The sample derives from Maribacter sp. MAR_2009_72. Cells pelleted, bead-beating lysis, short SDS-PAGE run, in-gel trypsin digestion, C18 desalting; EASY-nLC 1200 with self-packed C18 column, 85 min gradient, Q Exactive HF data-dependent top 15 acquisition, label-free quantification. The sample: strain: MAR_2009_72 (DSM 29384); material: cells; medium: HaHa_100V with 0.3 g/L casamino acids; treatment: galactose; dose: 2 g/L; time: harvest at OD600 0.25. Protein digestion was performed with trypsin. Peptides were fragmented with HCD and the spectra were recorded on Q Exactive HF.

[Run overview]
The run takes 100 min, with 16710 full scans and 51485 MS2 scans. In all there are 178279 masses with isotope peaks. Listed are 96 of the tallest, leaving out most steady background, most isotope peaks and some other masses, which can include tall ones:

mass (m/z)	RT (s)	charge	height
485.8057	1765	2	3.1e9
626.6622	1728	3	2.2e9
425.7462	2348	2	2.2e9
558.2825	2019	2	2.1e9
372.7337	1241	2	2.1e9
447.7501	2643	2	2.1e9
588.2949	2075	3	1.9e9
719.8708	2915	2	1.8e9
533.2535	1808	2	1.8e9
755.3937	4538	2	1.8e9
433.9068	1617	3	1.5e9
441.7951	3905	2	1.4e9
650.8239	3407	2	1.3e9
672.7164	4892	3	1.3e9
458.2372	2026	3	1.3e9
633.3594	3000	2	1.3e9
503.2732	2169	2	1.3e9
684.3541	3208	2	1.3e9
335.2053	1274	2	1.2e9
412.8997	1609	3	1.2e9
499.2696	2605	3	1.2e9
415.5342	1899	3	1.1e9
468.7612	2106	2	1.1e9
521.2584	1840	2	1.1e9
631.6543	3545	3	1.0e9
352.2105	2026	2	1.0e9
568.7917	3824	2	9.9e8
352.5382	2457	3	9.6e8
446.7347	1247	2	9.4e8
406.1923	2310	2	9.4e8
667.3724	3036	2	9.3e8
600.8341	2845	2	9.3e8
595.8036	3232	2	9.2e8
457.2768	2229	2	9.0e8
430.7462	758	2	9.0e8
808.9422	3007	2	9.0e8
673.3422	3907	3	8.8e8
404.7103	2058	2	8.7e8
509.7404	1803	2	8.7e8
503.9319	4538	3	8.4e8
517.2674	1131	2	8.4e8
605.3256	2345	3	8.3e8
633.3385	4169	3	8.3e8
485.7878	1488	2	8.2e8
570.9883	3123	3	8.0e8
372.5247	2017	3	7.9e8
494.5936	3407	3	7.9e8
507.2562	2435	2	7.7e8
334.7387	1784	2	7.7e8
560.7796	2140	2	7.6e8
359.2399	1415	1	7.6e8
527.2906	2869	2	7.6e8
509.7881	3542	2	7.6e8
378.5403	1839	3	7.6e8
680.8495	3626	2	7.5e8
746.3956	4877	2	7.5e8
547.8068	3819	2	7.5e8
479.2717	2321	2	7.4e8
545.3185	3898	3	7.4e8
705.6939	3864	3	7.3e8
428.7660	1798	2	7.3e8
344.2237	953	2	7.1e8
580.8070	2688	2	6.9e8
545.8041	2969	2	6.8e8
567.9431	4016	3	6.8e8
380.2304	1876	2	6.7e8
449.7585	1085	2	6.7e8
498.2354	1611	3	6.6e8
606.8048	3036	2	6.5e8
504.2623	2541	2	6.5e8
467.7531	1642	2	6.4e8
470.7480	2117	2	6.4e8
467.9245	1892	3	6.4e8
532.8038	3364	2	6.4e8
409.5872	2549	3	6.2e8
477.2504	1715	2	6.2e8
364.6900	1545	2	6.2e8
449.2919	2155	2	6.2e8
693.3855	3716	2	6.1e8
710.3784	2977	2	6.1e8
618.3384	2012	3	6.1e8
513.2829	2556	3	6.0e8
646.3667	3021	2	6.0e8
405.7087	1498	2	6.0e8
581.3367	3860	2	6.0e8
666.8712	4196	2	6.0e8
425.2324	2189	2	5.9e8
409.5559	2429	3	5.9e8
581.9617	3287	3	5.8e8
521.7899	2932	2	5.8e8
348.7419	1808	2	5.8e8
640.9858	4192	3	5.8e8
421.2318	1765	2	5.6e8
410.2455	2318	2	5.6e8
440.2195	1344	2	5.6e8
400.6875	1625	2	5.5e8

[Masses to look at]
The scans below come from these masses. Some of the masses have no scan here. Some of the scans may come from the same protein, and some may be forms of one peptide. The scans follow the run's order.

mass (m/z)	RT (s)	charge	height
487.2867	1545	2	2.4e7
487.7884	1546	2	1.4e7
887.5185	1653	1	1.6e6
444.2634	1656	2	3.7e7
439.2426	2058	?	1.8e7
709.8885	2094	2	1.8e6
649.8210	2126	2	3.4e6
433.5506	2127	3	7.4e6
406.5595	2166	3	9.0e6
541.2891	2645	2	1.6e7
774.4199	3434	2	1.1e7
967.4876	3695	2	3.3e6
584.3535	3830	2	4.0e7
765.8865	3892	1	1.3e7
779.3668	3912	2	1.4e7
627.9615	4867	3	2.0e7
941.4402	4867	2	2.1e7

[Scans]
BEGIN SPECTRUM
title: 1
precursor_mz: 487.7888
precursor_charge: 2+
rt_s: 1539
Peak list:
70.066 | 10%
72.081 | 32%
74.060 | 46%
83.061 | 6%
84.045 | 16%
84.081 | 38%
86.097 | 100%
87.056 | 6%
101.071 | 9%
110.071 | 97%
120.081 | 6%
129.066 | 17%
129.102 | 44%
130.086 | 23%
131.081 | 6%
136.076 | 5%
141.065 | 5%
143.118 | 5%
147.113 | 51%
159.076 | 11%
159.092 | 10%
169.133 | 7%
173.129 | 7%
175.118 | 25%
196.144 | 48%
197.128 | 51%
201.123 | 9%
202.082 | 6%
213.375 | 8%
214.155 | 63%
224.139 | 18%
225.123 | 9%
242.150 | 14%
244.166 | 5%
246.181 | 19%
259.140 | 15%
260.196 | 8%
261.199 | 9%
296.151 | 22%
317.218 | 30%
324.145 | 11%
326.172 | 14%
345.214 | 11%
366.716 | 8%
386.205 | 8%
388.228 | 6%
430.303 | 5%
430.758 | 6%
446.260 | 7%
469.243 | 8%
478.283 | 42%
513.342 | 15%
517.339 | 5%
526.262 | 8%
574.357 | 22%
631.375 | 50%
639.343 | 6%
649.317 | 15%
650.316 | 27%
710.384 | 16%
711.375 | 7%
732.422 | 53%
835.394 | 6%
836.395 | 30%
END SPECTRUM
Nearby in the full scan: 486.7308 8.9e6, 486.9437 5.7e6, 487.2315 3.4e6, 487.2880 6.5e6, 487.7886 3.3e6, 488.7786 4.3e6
Peak identities:
- 147.11: y1
- 246.18: y2
- 317.22: y3
- 430.30: y4
- 517.34: y5
- 574.36: y6
- 631.38: y7
- 732.42: y8
- 366.72: y8^2
- 242.15: b2
- 129.10: y1-H2O
- 130.09: y1-NH3
- 224.14: b2-H2O
- 225.12: b2-NH3
- 326.17: b3-NH3
- 526.26: b6-H2O
- 639.34: b7-H2O
- 710.38: b8-H2O
- 711.38: b8-NH3
- 101.07: a1
- 214.16: a2
- 478.28: prec-H2O^2
- 131.08: int(TG-CO)
- 141.07: int(TG-H2O)
- 159.08: int(TG)
- 173.13: int(SI-CO)
- 201.12: int(SI)
- 202.08: int(GGS)
- 72.08: imm(V)
- 74.06: imm(T)
- 84.05: imm(Q-NH3)
- 84.08: imm(K-NH3)
- 86.10: imm(L/I)
Peptide matches:
1. QITGGSIAVK isolated at M+1 | almost certain, 99%
Source protein: 1-(5-phosphoribosyl)-5-[(5-phosphoribosylamino)methylideneamino] imidazole-4-carboxamide isomerase (hisA, A0ABY0UDS3, Maribacter dokdonensis)

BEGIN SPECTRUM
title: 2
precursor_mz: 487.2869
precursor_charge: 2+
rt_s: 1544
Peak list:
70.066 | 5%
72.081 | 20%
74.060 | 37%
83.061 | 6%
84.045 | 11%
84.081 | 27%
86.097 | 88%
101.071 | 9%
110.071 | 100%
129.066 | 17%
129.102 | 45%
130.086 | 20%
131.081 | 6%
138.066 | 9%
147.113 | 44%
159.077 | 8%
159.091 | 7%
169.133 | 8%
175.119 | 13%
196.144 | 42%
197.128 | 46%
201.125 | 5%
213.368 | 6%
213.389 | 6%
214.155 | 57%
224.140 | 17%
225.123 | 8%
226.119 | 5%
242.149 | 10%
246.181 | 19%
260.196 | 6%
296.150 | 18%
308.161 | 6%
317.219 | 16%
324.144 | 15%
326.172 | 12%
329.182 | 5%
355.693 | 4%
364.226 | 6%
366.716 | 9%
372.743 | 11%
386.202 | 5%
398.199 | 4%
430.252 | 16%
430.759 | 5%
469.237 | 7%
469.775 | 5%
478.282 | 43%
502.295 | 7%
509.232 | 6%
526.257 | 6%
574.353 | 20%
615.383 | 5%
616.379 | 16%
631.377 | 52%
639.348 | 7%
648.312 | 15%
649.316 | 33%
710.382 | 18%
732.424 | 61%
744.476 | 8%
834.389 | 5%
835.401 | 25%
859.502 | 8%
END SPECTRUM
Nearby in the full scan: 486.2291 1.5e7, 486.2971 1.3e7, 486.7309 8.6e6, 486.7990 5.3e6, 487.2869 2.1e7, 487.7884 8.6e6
Peak identities:
- 147.11: y1
- 246.18: y2
- 317.22: y3
- 574.35: y6
- 631.38: y7
- 732.42: y8
- 366.72: y8^2
- 242.15: b2
- 129.10: y1-H2O
- 130.09: y1-NH3
- 224.14: b2-H2O
- 225.12: b2-NH3
- 326.17: b3-NH3
- 526.26: b6-H2O
- 639.35: b7-H2O
- 710.38: b8-H2O
- 101.07: a1
- 214.16: a2
- 478.28: prec-H2O^2
- 131.08: int(TG-CO)
- 159.08: int(TG)
- 201.13: int(SI)
- 329.18: int(ITGG)
- 72.08: imm(V)
- 74.06: imm(T)
- 84.05: imm(Q-NH3)
- 84.08: imm(K-NH3)
- 86.10: imm(L/I)
Peptide matches:
1. QITGGSIAVK | almost certain, 99%
Source protein: 1-(5-phosphoribosyl)-5-[(5-phosphoribosylamino)methylideneamino] imidazole-4-carboxamide isomerase (hisA, A0ABY0UDS3, Maribacter dokdonensis)

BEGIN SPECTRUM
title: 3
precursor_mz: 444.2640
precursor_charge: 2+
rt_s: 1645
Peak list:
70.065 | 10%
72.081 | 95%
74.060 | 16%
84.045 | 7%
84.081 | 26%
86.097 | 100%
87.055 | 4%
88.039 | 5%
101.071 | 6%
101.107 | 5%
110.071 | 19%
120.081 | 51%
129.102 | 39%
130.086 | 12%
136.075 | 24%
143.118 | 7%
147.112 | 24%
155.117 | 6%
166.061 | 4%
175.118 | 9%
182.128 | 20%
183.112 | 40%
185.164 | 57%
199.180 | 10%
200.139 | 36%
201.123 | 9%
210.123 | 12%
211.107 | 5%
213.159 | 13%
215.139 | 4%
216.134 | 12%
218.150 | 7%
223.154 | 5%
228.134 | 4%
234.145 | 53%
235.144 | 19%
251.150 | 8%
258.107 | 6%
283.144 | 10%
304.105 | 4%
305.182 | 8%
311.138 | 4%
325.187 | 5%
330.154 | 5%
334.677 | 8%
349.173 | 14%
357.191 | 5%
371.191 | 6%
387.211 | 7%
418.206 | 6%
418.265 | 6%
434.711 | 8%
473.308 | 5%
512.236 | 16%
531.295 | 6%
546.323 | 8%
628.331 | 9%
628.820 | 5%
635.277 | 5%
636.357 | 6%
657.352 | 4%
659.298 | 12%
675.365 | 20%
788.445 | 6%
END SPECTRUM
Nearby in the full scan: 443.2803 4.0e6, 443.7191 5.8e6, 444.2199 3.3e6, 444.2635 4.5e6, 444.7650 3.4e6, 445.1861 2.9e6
Peak identities:
- 147.11: y1
- 234.15: y2
- 305.18: y3
- 418.27: y4
- 546.32: y5
- 675.37: y6
- 788.45: y7
- 213.16: b2
- 129.10: y1-H2O
- 130.09: y1-NH3
- 216.13: y2-H2O
- 201.12: y4-NH3^2
- 657.35: y6-H2O
- 185.16: a2
- 258.11: int(EQ)
- 371.19: int(LEQ)
- 72.08: imm(V)
- 84.05: imm(E-H2O)
- 84.08: imm(K-NH3)
- 86.10: imm(L/I)
- 101.07: imm(Q)
- 101.11: imm(K)
Peptide matches:
1. VLEQIASK | almost certain, 99%
Source protein: 1-(5-phosphoribosyl)-5-[(5-phosphoribosylamino)methylideneamino] imidazole-4-carboxamide isomerase (hisA, A0ABY0UDS3, Maribacter dokdonensis)

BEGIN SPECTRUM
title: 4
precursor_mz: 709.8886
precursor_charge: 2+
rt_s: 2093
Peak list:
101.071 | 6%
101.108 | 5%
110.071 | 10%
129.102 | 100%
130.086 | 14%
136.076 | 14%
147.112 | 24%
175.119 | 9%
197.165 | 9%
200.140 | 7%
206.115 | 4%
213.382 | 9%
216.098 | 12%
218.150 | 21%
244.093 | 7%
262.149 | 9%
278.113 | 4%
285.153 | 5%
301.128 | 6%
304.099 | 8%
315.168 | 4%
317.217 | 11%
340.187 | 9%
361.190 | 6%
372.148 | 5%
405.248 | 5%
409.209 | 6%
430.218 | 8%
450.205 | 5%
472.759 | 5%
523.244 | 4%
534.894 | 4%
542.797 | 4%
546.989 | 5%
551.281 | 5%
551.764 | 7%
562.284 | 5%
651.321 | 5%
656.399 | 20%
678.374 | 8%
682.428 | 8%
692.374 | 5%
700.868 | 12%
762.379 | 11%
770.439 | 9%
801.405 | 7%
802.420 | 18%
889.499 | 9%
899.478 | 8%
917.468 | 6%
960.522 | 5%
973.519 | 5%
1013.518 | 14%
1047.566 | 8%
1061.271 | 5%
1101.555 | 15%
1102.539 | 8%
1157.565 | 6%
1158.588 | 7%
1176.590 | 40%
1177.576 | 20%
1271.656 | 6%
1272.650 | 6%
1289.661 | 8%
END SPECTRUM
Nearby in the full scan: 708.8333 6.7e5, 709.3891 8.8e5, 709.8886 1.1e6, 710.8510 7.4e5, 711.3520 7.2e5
Peak identities:
- 147.11: y1
- 218.15: y2
- 317.22: y3
- 656.40: y6
- 770.44: y7
- 899.48: y8
- 1013.52: y9
- 1176.59: y10
- 1289.66: y11
- 405.25: b3
- 762.38: b6
- 430.22: b7^2
- 1101.56: b9
- 551.28: b9^2
- 1271.66: b11
- 129.10: y1-H2O
- 130.09: y1-NH3
- 200.14: y2-H2O
- 1158.59: y10-H2O
- 1272.65: y11-NH3
- 101.11: a1
- 700.87: prec-NH3^2
- 340.19: int(PLE)
- 136.08: imm(Y)
Peptide matches:
1. KIYNENPLEVAK isolated at M+1 | almost certain, 99%
Source protein: 1-(5-phosphoribosyl)-5-[(5-phosphoribosylamino)methylideneamino] imidazole-4-carboxamide isomerase (hisA, A0ABY0UDS3, Maribacter dokdonensis)

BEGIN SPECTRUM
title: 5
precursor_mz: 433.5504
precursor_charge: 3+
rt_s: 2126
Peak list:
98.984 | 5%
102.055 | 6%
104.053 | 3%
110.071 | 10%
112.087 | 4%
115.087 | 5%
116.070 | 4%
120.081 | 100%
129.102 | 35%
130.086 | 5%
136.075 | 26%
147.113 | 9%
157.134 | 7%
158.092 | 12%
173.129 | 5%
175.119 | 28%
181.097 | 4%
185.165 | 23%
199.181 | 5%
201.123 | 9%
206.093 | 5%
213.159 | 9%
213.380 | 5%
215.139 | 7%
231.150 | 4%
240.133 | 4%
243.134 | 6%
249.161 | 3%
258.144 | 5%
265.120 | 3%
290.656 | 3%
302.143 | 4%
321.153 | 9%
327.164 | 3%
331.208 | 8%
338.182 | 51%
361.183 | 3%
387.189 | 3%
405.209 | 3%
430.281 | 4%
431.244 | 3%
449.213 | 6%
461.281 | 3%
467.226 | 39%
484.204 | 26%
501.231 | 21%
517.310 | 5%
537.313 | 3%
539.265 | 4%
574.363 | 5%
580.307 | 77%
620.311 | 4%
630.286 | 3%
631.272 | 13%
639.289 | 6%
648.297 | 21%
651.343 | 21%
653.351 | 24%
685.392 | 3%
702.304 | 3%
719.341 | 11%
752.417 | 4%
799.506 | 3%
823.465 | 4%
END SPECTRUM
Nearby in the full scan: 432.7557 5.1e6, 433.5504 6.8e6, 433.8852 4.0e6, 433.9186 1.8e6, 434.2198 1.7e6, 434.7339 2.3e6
Peak identities:
- 175.12: y1
- 338.18: y2
- 467.23: y3
- 580.31: y4
- 290.66: y4^2
- 651.34: y5
- 258.14: b2
- 387.19: b3
- 501.23: b4
- 648.30: b5
- 719.34: b6
- 158.09: y1-NH3
- 321.15: y2-NH3
- 449.21: y3-H2O
- 240.13: b2-H2O
- 484.20: b4-NH3
- 630.29: b5-H2O
- 631.27: b5-NH3
- 702.30: b6-NH3
- 215.14: int(LE-CO)
- 243.13: int(LE)
- 102.06: imm(E)
- 112.09: imm(R-NH3)
- 120.08: imm(F)
- 136.08: imm(Y)
Peptide matches:
1. KQ[Deamidated]ENFALEYR | almost certain, 98%

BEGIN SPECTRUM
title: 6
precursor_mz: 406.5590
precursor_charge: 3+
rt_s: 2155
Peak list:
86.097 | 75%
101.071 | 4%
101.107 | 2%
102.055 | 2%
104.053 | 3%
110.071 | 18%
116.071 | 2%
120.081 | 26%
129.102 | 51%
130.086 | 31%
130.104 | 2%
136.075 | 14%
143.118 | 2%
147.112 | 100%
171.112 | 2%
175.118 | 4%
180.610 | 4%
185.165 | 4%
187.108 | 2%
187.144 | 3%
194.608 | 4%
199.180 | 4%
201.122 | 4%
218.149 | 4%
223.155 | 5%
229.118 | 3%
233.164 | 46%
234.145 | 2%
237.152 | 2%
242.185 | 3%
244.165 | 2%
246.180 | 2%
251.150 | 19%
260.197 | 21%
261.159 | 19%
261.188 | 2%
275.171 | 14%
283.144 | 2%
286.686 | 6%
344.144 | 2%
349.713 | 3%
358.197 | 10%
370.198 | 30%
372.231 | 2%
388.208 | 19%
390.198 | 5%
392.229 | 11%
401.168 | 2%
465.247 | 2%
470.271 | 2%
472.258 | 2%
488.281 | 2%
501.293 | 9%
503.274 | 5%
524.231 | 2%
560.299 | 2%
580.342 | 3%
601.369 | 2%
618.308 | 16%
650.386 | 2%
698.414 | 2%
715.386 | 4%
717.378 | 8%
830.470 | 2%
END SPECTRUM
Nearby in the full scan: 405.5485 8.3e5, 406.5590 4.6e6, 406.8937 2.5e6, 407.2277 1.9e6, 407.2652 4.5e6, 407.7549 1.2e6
Peak identities:
- 147.11: y1
- 218.15: y2
- 275.17: y3
- 390.20: y4
- 618.31: y6
- 717.38: y7
- 251.15: b2
- 388.21: b3
- 194.61: b3^2
- 501.29: b4
- 715.39: b6
- 358.20: b6^2
- 472.26: b8^2
- 129.10: y1-H2O
- 130.09: y1-NH3
- 201.12: y2-NH3
- 370.20: b3-H2O
- 223.16: a2
- 229.12: int(DL)
- 344.14: int(DLD)
- 401.17: int(DLDG)
- 465.25: int(HLVD)
- 86.10: imm(L/I)
- 101.11: imm(K)
- 110.07: imm(H)
- 130.10: y1-H2O+i
Peptide matches:
1. HLHLVDLDGAK | almost certain, 99%
Source protein: 1-(5-phosphoribosyl)-5-[(5-phosphoribosylamino)methylideneamino] imidazole-4-carboxamide isomerase (hisA, A0ABY0UDS3, Maribacter dokdonensis)

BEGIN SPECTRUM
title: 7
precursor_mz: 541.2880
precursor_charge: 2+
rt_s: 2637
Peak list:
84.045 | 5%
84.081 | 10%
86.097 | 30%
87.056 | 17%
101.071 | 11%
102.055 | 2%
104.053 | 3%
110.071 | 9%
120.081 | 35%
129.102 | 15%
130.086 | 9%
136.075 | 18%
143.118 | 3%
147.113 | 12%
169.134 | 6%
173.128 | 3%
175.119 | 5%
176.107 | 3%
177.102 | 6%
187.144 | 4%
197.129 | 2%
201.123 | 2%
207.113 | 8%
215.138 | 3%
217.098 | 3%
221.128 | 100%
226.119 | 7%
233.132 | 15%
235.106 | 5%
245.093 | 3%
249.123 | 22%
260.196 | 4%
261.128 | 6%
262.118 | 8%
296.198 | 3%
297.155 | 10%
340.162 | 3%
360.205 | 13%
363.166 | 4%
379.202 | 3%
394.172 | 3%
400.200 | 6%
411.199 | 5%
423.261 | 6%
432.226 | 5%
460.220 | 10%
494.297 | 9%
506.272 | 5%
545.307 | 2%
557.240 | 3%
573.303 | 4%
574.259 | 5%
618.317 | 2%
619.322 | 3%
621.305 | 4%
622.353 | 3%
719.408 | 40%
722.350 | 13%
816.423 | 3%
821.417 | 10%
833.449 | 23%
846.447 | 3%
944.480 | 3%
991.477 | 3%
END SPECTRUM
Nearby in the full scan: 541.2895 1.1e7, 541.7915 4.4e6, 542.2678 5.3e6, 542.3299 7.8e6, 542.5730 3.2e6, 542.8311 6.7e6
Peak identities:
- 147.11: y1
- 260.20: y2
- 423.26: y3
- 494.30: y4
- 622.35: y5
- 719.41: y6
- 360.21: y6^2
- 833.45: y7
- 249.12: b2
- 363.17: b3
- 460.22: b4
- 129.10: y1-H2O
- 130.09: y1-NH3
- 816.42: y7-NH3
- 221.13: a2
- 432.23: a4
- 207.11: int(AY-CO)
- 226.12: int(PQ)
- 235.11: int(AY)
- 262.12: int(FN)
- 297.16: int(PQA)
- 340.16: int(NPQ)
- 411.20: int(NPQA)
- 573.30: int(PQAYI)
- 84.05: imm(Q-NH3)
- 84.08: imm(K-NH3)
- 86.10: imm(L/I)
- 87.06: imm(N)
- 101.07: imm(Q)
- 120.08: imm(F)
- 136.08: imm(Y)
Peptide matches:
1. TFNPQAYIK | almost certain, 99%

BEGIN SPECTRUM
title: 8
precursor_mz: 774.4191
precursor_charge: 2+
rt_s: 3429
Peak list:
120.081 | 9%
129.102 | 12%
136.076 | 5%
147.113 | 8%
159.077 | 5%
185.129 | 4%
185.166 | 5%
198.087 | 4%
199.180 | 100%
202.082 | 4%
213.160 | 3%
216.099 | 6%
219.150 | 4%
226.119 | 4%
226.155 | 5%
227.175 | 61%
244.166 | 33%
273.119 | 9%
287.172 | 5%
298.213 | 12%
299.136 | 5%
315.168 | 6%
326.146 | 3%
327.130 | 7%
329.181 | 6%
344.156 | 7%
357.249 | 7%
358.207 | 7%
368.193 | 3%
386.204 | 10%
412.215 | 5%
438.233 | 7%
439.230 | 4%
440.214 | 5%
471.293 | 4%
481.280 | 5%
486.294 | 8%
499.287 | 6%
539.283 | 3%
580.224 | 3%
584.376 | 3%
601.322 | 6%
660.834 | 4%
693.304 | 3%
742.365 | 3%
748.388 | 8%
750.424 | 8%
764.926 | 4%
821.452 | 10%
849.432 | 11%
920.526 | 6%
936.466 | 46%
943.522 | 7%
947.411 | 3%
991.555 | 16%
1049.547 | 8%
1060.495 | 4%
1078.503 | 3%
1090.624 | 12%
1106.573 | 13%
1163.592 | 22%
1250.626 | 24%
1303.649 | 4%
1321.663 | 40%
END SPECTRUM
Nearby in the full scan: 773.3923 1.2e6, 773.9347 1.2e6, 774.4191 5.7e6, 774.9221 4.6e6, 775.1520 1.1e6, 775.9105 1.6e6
Peak identities:
- 147.11: y1
- 244.17: y2
- 357.25: y3
- 486.29: y4
- 601.32: y5
- 748.39: y6
- 849.43: y7
- 936.47: y8
- 1049.55: y9
- 1106.57: y10
- 1163.59: y11
- 1250.63: y12
- 1321.66: y13
- 227.18: b2
- 298.21: b3
- 499.29: b6
- 129.10: y1-H2O
- 226.16: y2-H2O
- 1303.65: y13-H2O
- 481.28: b6-H2O
- 199.18: a2
- 471.29: a6
- 159.08: int(AS)
- 185.13: int(IA)
- 198.09: int(ASG-H2O)
- 202.08: int(SGG)
- 216.10: int(ASG)
- 273.12: int(ASGG)
- 315.17: int(SGGI)
- 329.18: int(IASG)
- 120.08: imm(F)
Peptide matches:
1. LIASGGISTFDELPK | almost certain, 99%
Source protein: 1-(5-phosphoribosyl)-5-[(5-phosphoribosylamino)methylideneamino] imidazole-4-carboxamide isomerase (hisA, A0ABY0UDS3, Maribacter dokdonensis)

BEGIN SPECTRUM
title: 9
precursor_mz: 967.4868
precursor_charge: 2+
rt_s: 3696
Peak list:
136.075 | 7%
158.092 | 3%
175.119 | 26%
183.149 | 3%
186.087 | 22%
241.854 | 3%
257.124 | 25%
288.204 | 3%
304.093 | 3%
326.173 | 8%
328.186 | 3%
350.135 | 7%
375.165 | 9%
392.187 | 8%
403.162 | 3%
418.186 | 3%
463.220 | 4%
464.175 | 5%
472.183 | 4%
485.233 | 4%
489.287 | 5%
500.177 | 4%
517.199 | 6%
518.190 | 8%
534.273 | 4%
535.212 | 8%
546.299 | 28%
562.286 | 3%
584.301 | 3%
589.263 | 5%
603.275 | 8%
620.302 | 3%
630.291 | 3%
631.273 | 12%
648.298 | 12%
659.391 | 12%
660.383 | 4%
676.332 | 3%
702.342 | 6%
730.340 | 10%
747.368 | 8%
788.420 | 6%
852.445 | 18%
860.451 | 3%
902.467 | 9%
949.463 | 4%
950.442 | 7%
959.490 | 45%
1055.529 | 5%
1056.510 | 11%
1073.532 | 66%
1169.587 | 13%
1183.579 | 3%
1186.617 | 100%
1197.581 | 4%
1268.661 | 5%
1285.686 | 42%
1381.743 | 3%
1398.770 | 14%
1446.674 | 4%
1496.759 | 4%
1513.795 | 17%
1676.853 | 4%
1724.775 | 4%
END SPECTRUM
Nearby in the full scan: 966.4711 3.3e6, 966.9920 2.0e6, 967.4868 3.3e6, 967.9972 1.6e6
Peak identities: no assignments
Peptide matches: unknown

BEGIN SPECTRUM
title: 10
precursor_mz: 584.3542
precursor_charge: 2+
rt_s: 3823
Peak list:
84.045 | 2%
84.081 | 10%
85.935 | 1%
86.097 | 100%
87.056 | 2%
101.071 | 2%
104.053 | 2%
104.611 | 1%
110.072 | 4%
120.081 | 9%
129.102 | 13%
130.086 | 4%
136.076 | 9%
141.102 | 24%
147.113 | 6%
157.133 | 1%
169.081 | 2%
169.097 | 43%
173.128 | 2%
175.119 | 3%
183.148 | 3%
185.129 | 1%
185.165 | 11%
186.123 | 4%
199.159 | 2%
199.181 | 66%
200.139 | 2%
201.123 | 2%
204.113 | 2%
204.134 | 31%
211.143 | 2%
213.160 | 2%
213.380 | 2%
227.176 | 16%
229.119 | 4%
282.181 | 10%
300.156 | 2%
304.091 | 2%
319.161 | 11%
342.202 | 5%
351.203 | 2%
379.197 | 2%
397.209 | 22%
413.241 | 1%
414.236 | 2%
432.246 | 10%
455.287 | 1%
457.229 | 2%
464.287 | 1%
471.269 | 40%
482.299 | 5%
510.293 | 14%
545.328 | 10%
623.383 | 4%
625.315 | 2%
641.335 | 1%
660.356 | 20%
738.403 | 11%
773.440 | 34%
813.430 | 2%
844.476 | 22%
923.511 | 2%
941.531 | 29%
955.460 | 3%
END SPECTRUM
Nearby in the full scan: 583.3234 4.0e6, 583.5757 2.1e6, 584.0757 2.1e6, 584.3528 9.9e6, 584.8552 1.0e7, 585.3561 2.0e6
Peak identities:
- 147.11: y1
- 204.13: y2
- 319.16: y3
- 432.25: y4
- 545.33: y5
- 660.36: y6
- 773.44: y7
- 844.48: y8
- 941.53: y9
- 471.27: y9^2
- 227.18: b2
- 623.38: b6
- 129.10: y1-H2O
- 130.09: y1-NH3
- 186.12: y2-H2O
- 414.24: y4-H2O
- 923.51: y9-H2O
- 199.18: a2
- 141.10: int(PA-CO)
- 157.13: int(AI-CO)
- 169.10: int(PA)
- 183.15: int(IP-CO)
- 185.13: int(AI)
- 201.12: int(ID-CO)
- 211.14: int(IP)
- 229.12: int(ID)
- 282.18: int(IPA)
- 300.16: int(AID)
- 342.20: int(IDI)
- 397.21: int(PAID)
- 413.24: int(AIDI)
- 455.29: int(IDII)
- 457.23: int(DIID)
- 510.29: int(PAIDI)
- 84.08: imm(K-NH3)
- 86.10: imm(L/I)
Peptide matches:
1. IIPAIDIIDGK | almost certain, 99%
Source protein: 1-(5-phosphoribosyl)-5-[(5-phosphoribosylamino)methylideneamino] imidazole-4-carboxamide isomerase (hisA, A0ABY0UDS3, Maribacter dokdonensis)

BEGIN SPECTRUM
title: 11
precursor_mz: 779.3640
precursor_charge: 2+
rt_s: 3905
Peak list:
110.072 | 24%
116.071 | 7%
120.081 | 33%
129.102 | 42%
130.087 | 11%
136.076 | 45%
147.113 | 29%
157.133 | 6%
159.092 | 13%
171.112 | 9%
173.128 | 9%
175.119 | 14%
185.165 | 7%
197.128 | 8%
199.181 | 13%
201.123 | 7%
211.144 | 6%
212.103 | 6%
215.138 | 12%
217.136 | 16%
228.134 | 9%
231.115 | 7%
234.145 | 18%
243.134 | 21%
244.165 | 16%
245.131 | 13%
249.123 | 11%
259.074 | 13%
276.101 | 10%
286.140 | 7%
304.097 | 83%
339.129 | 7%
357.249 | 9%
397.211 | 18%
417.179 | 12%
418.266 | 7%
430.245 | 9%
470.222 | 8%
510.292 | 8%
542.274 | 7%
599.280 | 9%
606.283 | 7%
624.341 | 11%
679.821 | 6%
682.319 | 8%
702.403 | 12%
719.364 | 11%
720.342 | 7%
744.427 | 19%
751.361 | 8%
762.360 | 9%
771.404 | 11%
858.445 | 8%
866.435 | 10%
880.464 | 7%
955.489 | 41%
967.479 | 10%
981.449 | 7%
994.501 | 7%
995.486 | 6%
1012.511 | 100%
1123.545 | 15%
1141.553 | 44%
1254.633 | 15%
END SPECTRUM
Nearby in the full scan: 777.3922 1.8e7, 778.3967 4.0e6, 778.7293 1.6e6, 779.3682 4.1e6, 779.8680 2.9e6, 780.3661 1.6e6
Peak identities:
- 147.11: y1
- 234.15: y2
- 397.21: y3
- 510.29: y4
- 624.34: y5
- 771.40: y6
- 955.49: y8
- 1012.51: y9
- 1141.55: y10
- 1254.63: y11
- 304.10: b3
- 417.18: b4
- 129.10: y1-H2O
- 130.09: y1-NH3
- 994.50: y9-H2O
- 995.49: y9-NH3
- 1123.55: y10-H2O
- 276.10: a3
- 215.14: int(LE-CO)
- 217.14: int(ML-CO)
- 228.13: int(NL)
- 243.13: int(LE)
- 245.13: int(ML)
- 120.08: imm(F)
- 136.08: imm(Y)
Peptide matches:
1. DGMLEGPSFNLYSK | almost certain, 99%
Source protein: 1-(5-phosphoribosyl)-5-[(5-phosphoribosylamino)methylideneamino] imidazole-4-carboxamide isomerase (hisA, A0ABY0UDS3, Maribacter dokdonensis)

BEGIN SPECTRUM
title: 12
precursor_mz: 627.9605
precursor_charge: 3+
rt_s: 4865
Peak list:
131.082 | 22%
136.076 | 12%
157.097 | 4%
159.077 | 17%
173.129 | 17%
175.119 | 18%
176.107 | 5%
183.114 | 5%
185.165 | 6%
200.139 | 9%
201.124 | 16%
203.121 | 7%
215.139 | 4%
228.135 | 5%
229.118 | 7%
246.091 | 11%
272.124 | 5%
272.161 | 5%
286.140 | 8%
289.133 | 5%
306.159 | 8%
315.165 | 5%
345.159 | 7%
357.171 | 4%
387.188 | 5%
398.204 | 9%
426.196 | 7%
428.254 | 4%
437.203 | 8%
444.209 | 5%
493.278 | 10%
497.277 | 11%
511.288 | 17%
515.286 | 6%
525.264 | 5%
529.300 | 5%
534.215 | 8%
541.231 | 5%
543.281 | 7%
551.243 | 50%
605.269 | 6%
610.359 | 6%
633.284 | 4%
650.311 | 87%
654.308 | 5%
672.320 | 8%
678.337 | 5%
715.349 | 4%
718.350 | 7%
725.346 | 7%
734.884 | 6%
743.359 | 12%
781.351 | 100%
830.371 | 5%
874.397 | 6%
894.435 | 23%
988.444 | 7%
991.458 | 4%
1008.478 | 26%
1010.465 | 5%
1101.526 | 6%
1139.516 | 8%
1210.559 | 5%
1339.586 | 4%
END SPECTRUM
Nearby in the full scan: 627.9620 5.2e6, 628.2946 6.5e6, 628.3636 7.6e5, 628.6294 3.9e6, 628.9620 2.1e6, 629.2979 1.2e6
Peak identities:
- 175.12: y1
- 306.16: y2
- 437.20: y3
- 551.24: y4
- 650.31: y5
- 781.35: y6
- 894.44: y7
- 1008.48: y8
- 1139.52: y9
- 1210.56: y10
- 1339.59: y11
- 159.08: b2
- 272.16: b3
- 387.19: b4
- 444.21: b5
- 543.28: b6
- 672.32: b7
- 743.36: b8
- 874.40: b9
- 988.44: b10
- 1101.53: b11
- 289.13: y2-NH3
- 534.22: y4-NH3
- 633.28: y5-NH3
- 991.46: y8-NH3
- 426.20: b5-H2O
- 525.26: b6-H2O
- 654.31: b7-H2O
- 725.35: b8-H2O
- 131.08: a2
- 515.29: a6
- 157.10: int(GV)
- 200.14: int(NI-CO)
- 201.12: int(LD-CO)
- 228.14: int(NI)
- 229.12: int(LD)
- 246.09: int(MN)
- 272.12: int(DGV)
- 286.14: int(LDG)
- 345.16: int(MVN)
Peptide matches:
1. SALDGVEAMNIMVNMMR | almost certain, 99%

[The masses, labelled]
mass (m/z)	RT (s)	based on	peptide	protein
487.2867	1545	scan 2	QITGGSIAVK	hisA
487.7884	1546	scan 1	QITGGSIAVK isolated at M+1	hisA
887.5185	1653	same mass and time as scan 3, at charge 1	VLEQIASK	hisA
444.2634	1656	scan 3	VLEQIASK	hisA
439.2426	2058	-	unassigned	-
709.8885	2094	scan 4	KIYNENPLEVAK isolated at M+1	hisA
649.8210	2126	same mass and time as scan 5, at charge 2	KQ[Deamidated]ENFALEYR	-
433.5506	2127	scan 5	KQ[Deamidated]ENFALEYR	-
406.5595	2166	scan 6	HLHLVDLDGAK	hisA
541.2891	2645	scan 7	TFNPQAYIK	-
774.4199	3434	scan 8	LIASGGISTFDELPK	hisA
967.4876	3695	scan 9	unassigned	-
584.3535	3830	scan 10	IIPAIDIIDGK	hisA
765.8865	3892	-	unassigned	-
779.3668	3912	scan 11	DGMLEGPSFNLYSK	hisA
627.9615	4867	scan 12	SALDGVEAMNIMVNMMR	-
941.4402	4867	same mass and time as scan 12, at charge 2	SALDGVEAMNIMVNMMR	-

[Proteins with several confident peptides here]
- Scans 1, 2, 3, 4, 6, 8, 10 and 11: 7 peptides of 1-(5-phosphoribosyl)-5-[(5-phosphoribosylamino)methylideneamino] imidazole-4-carboxamide isomerase (hisA, A0ABY0UDS3, Maribacter dokdonensis). These scans cover residues 3-13, 26-37, 46-56, 65-72, 99-108, 172-185 and 196-210 of its 243 residues.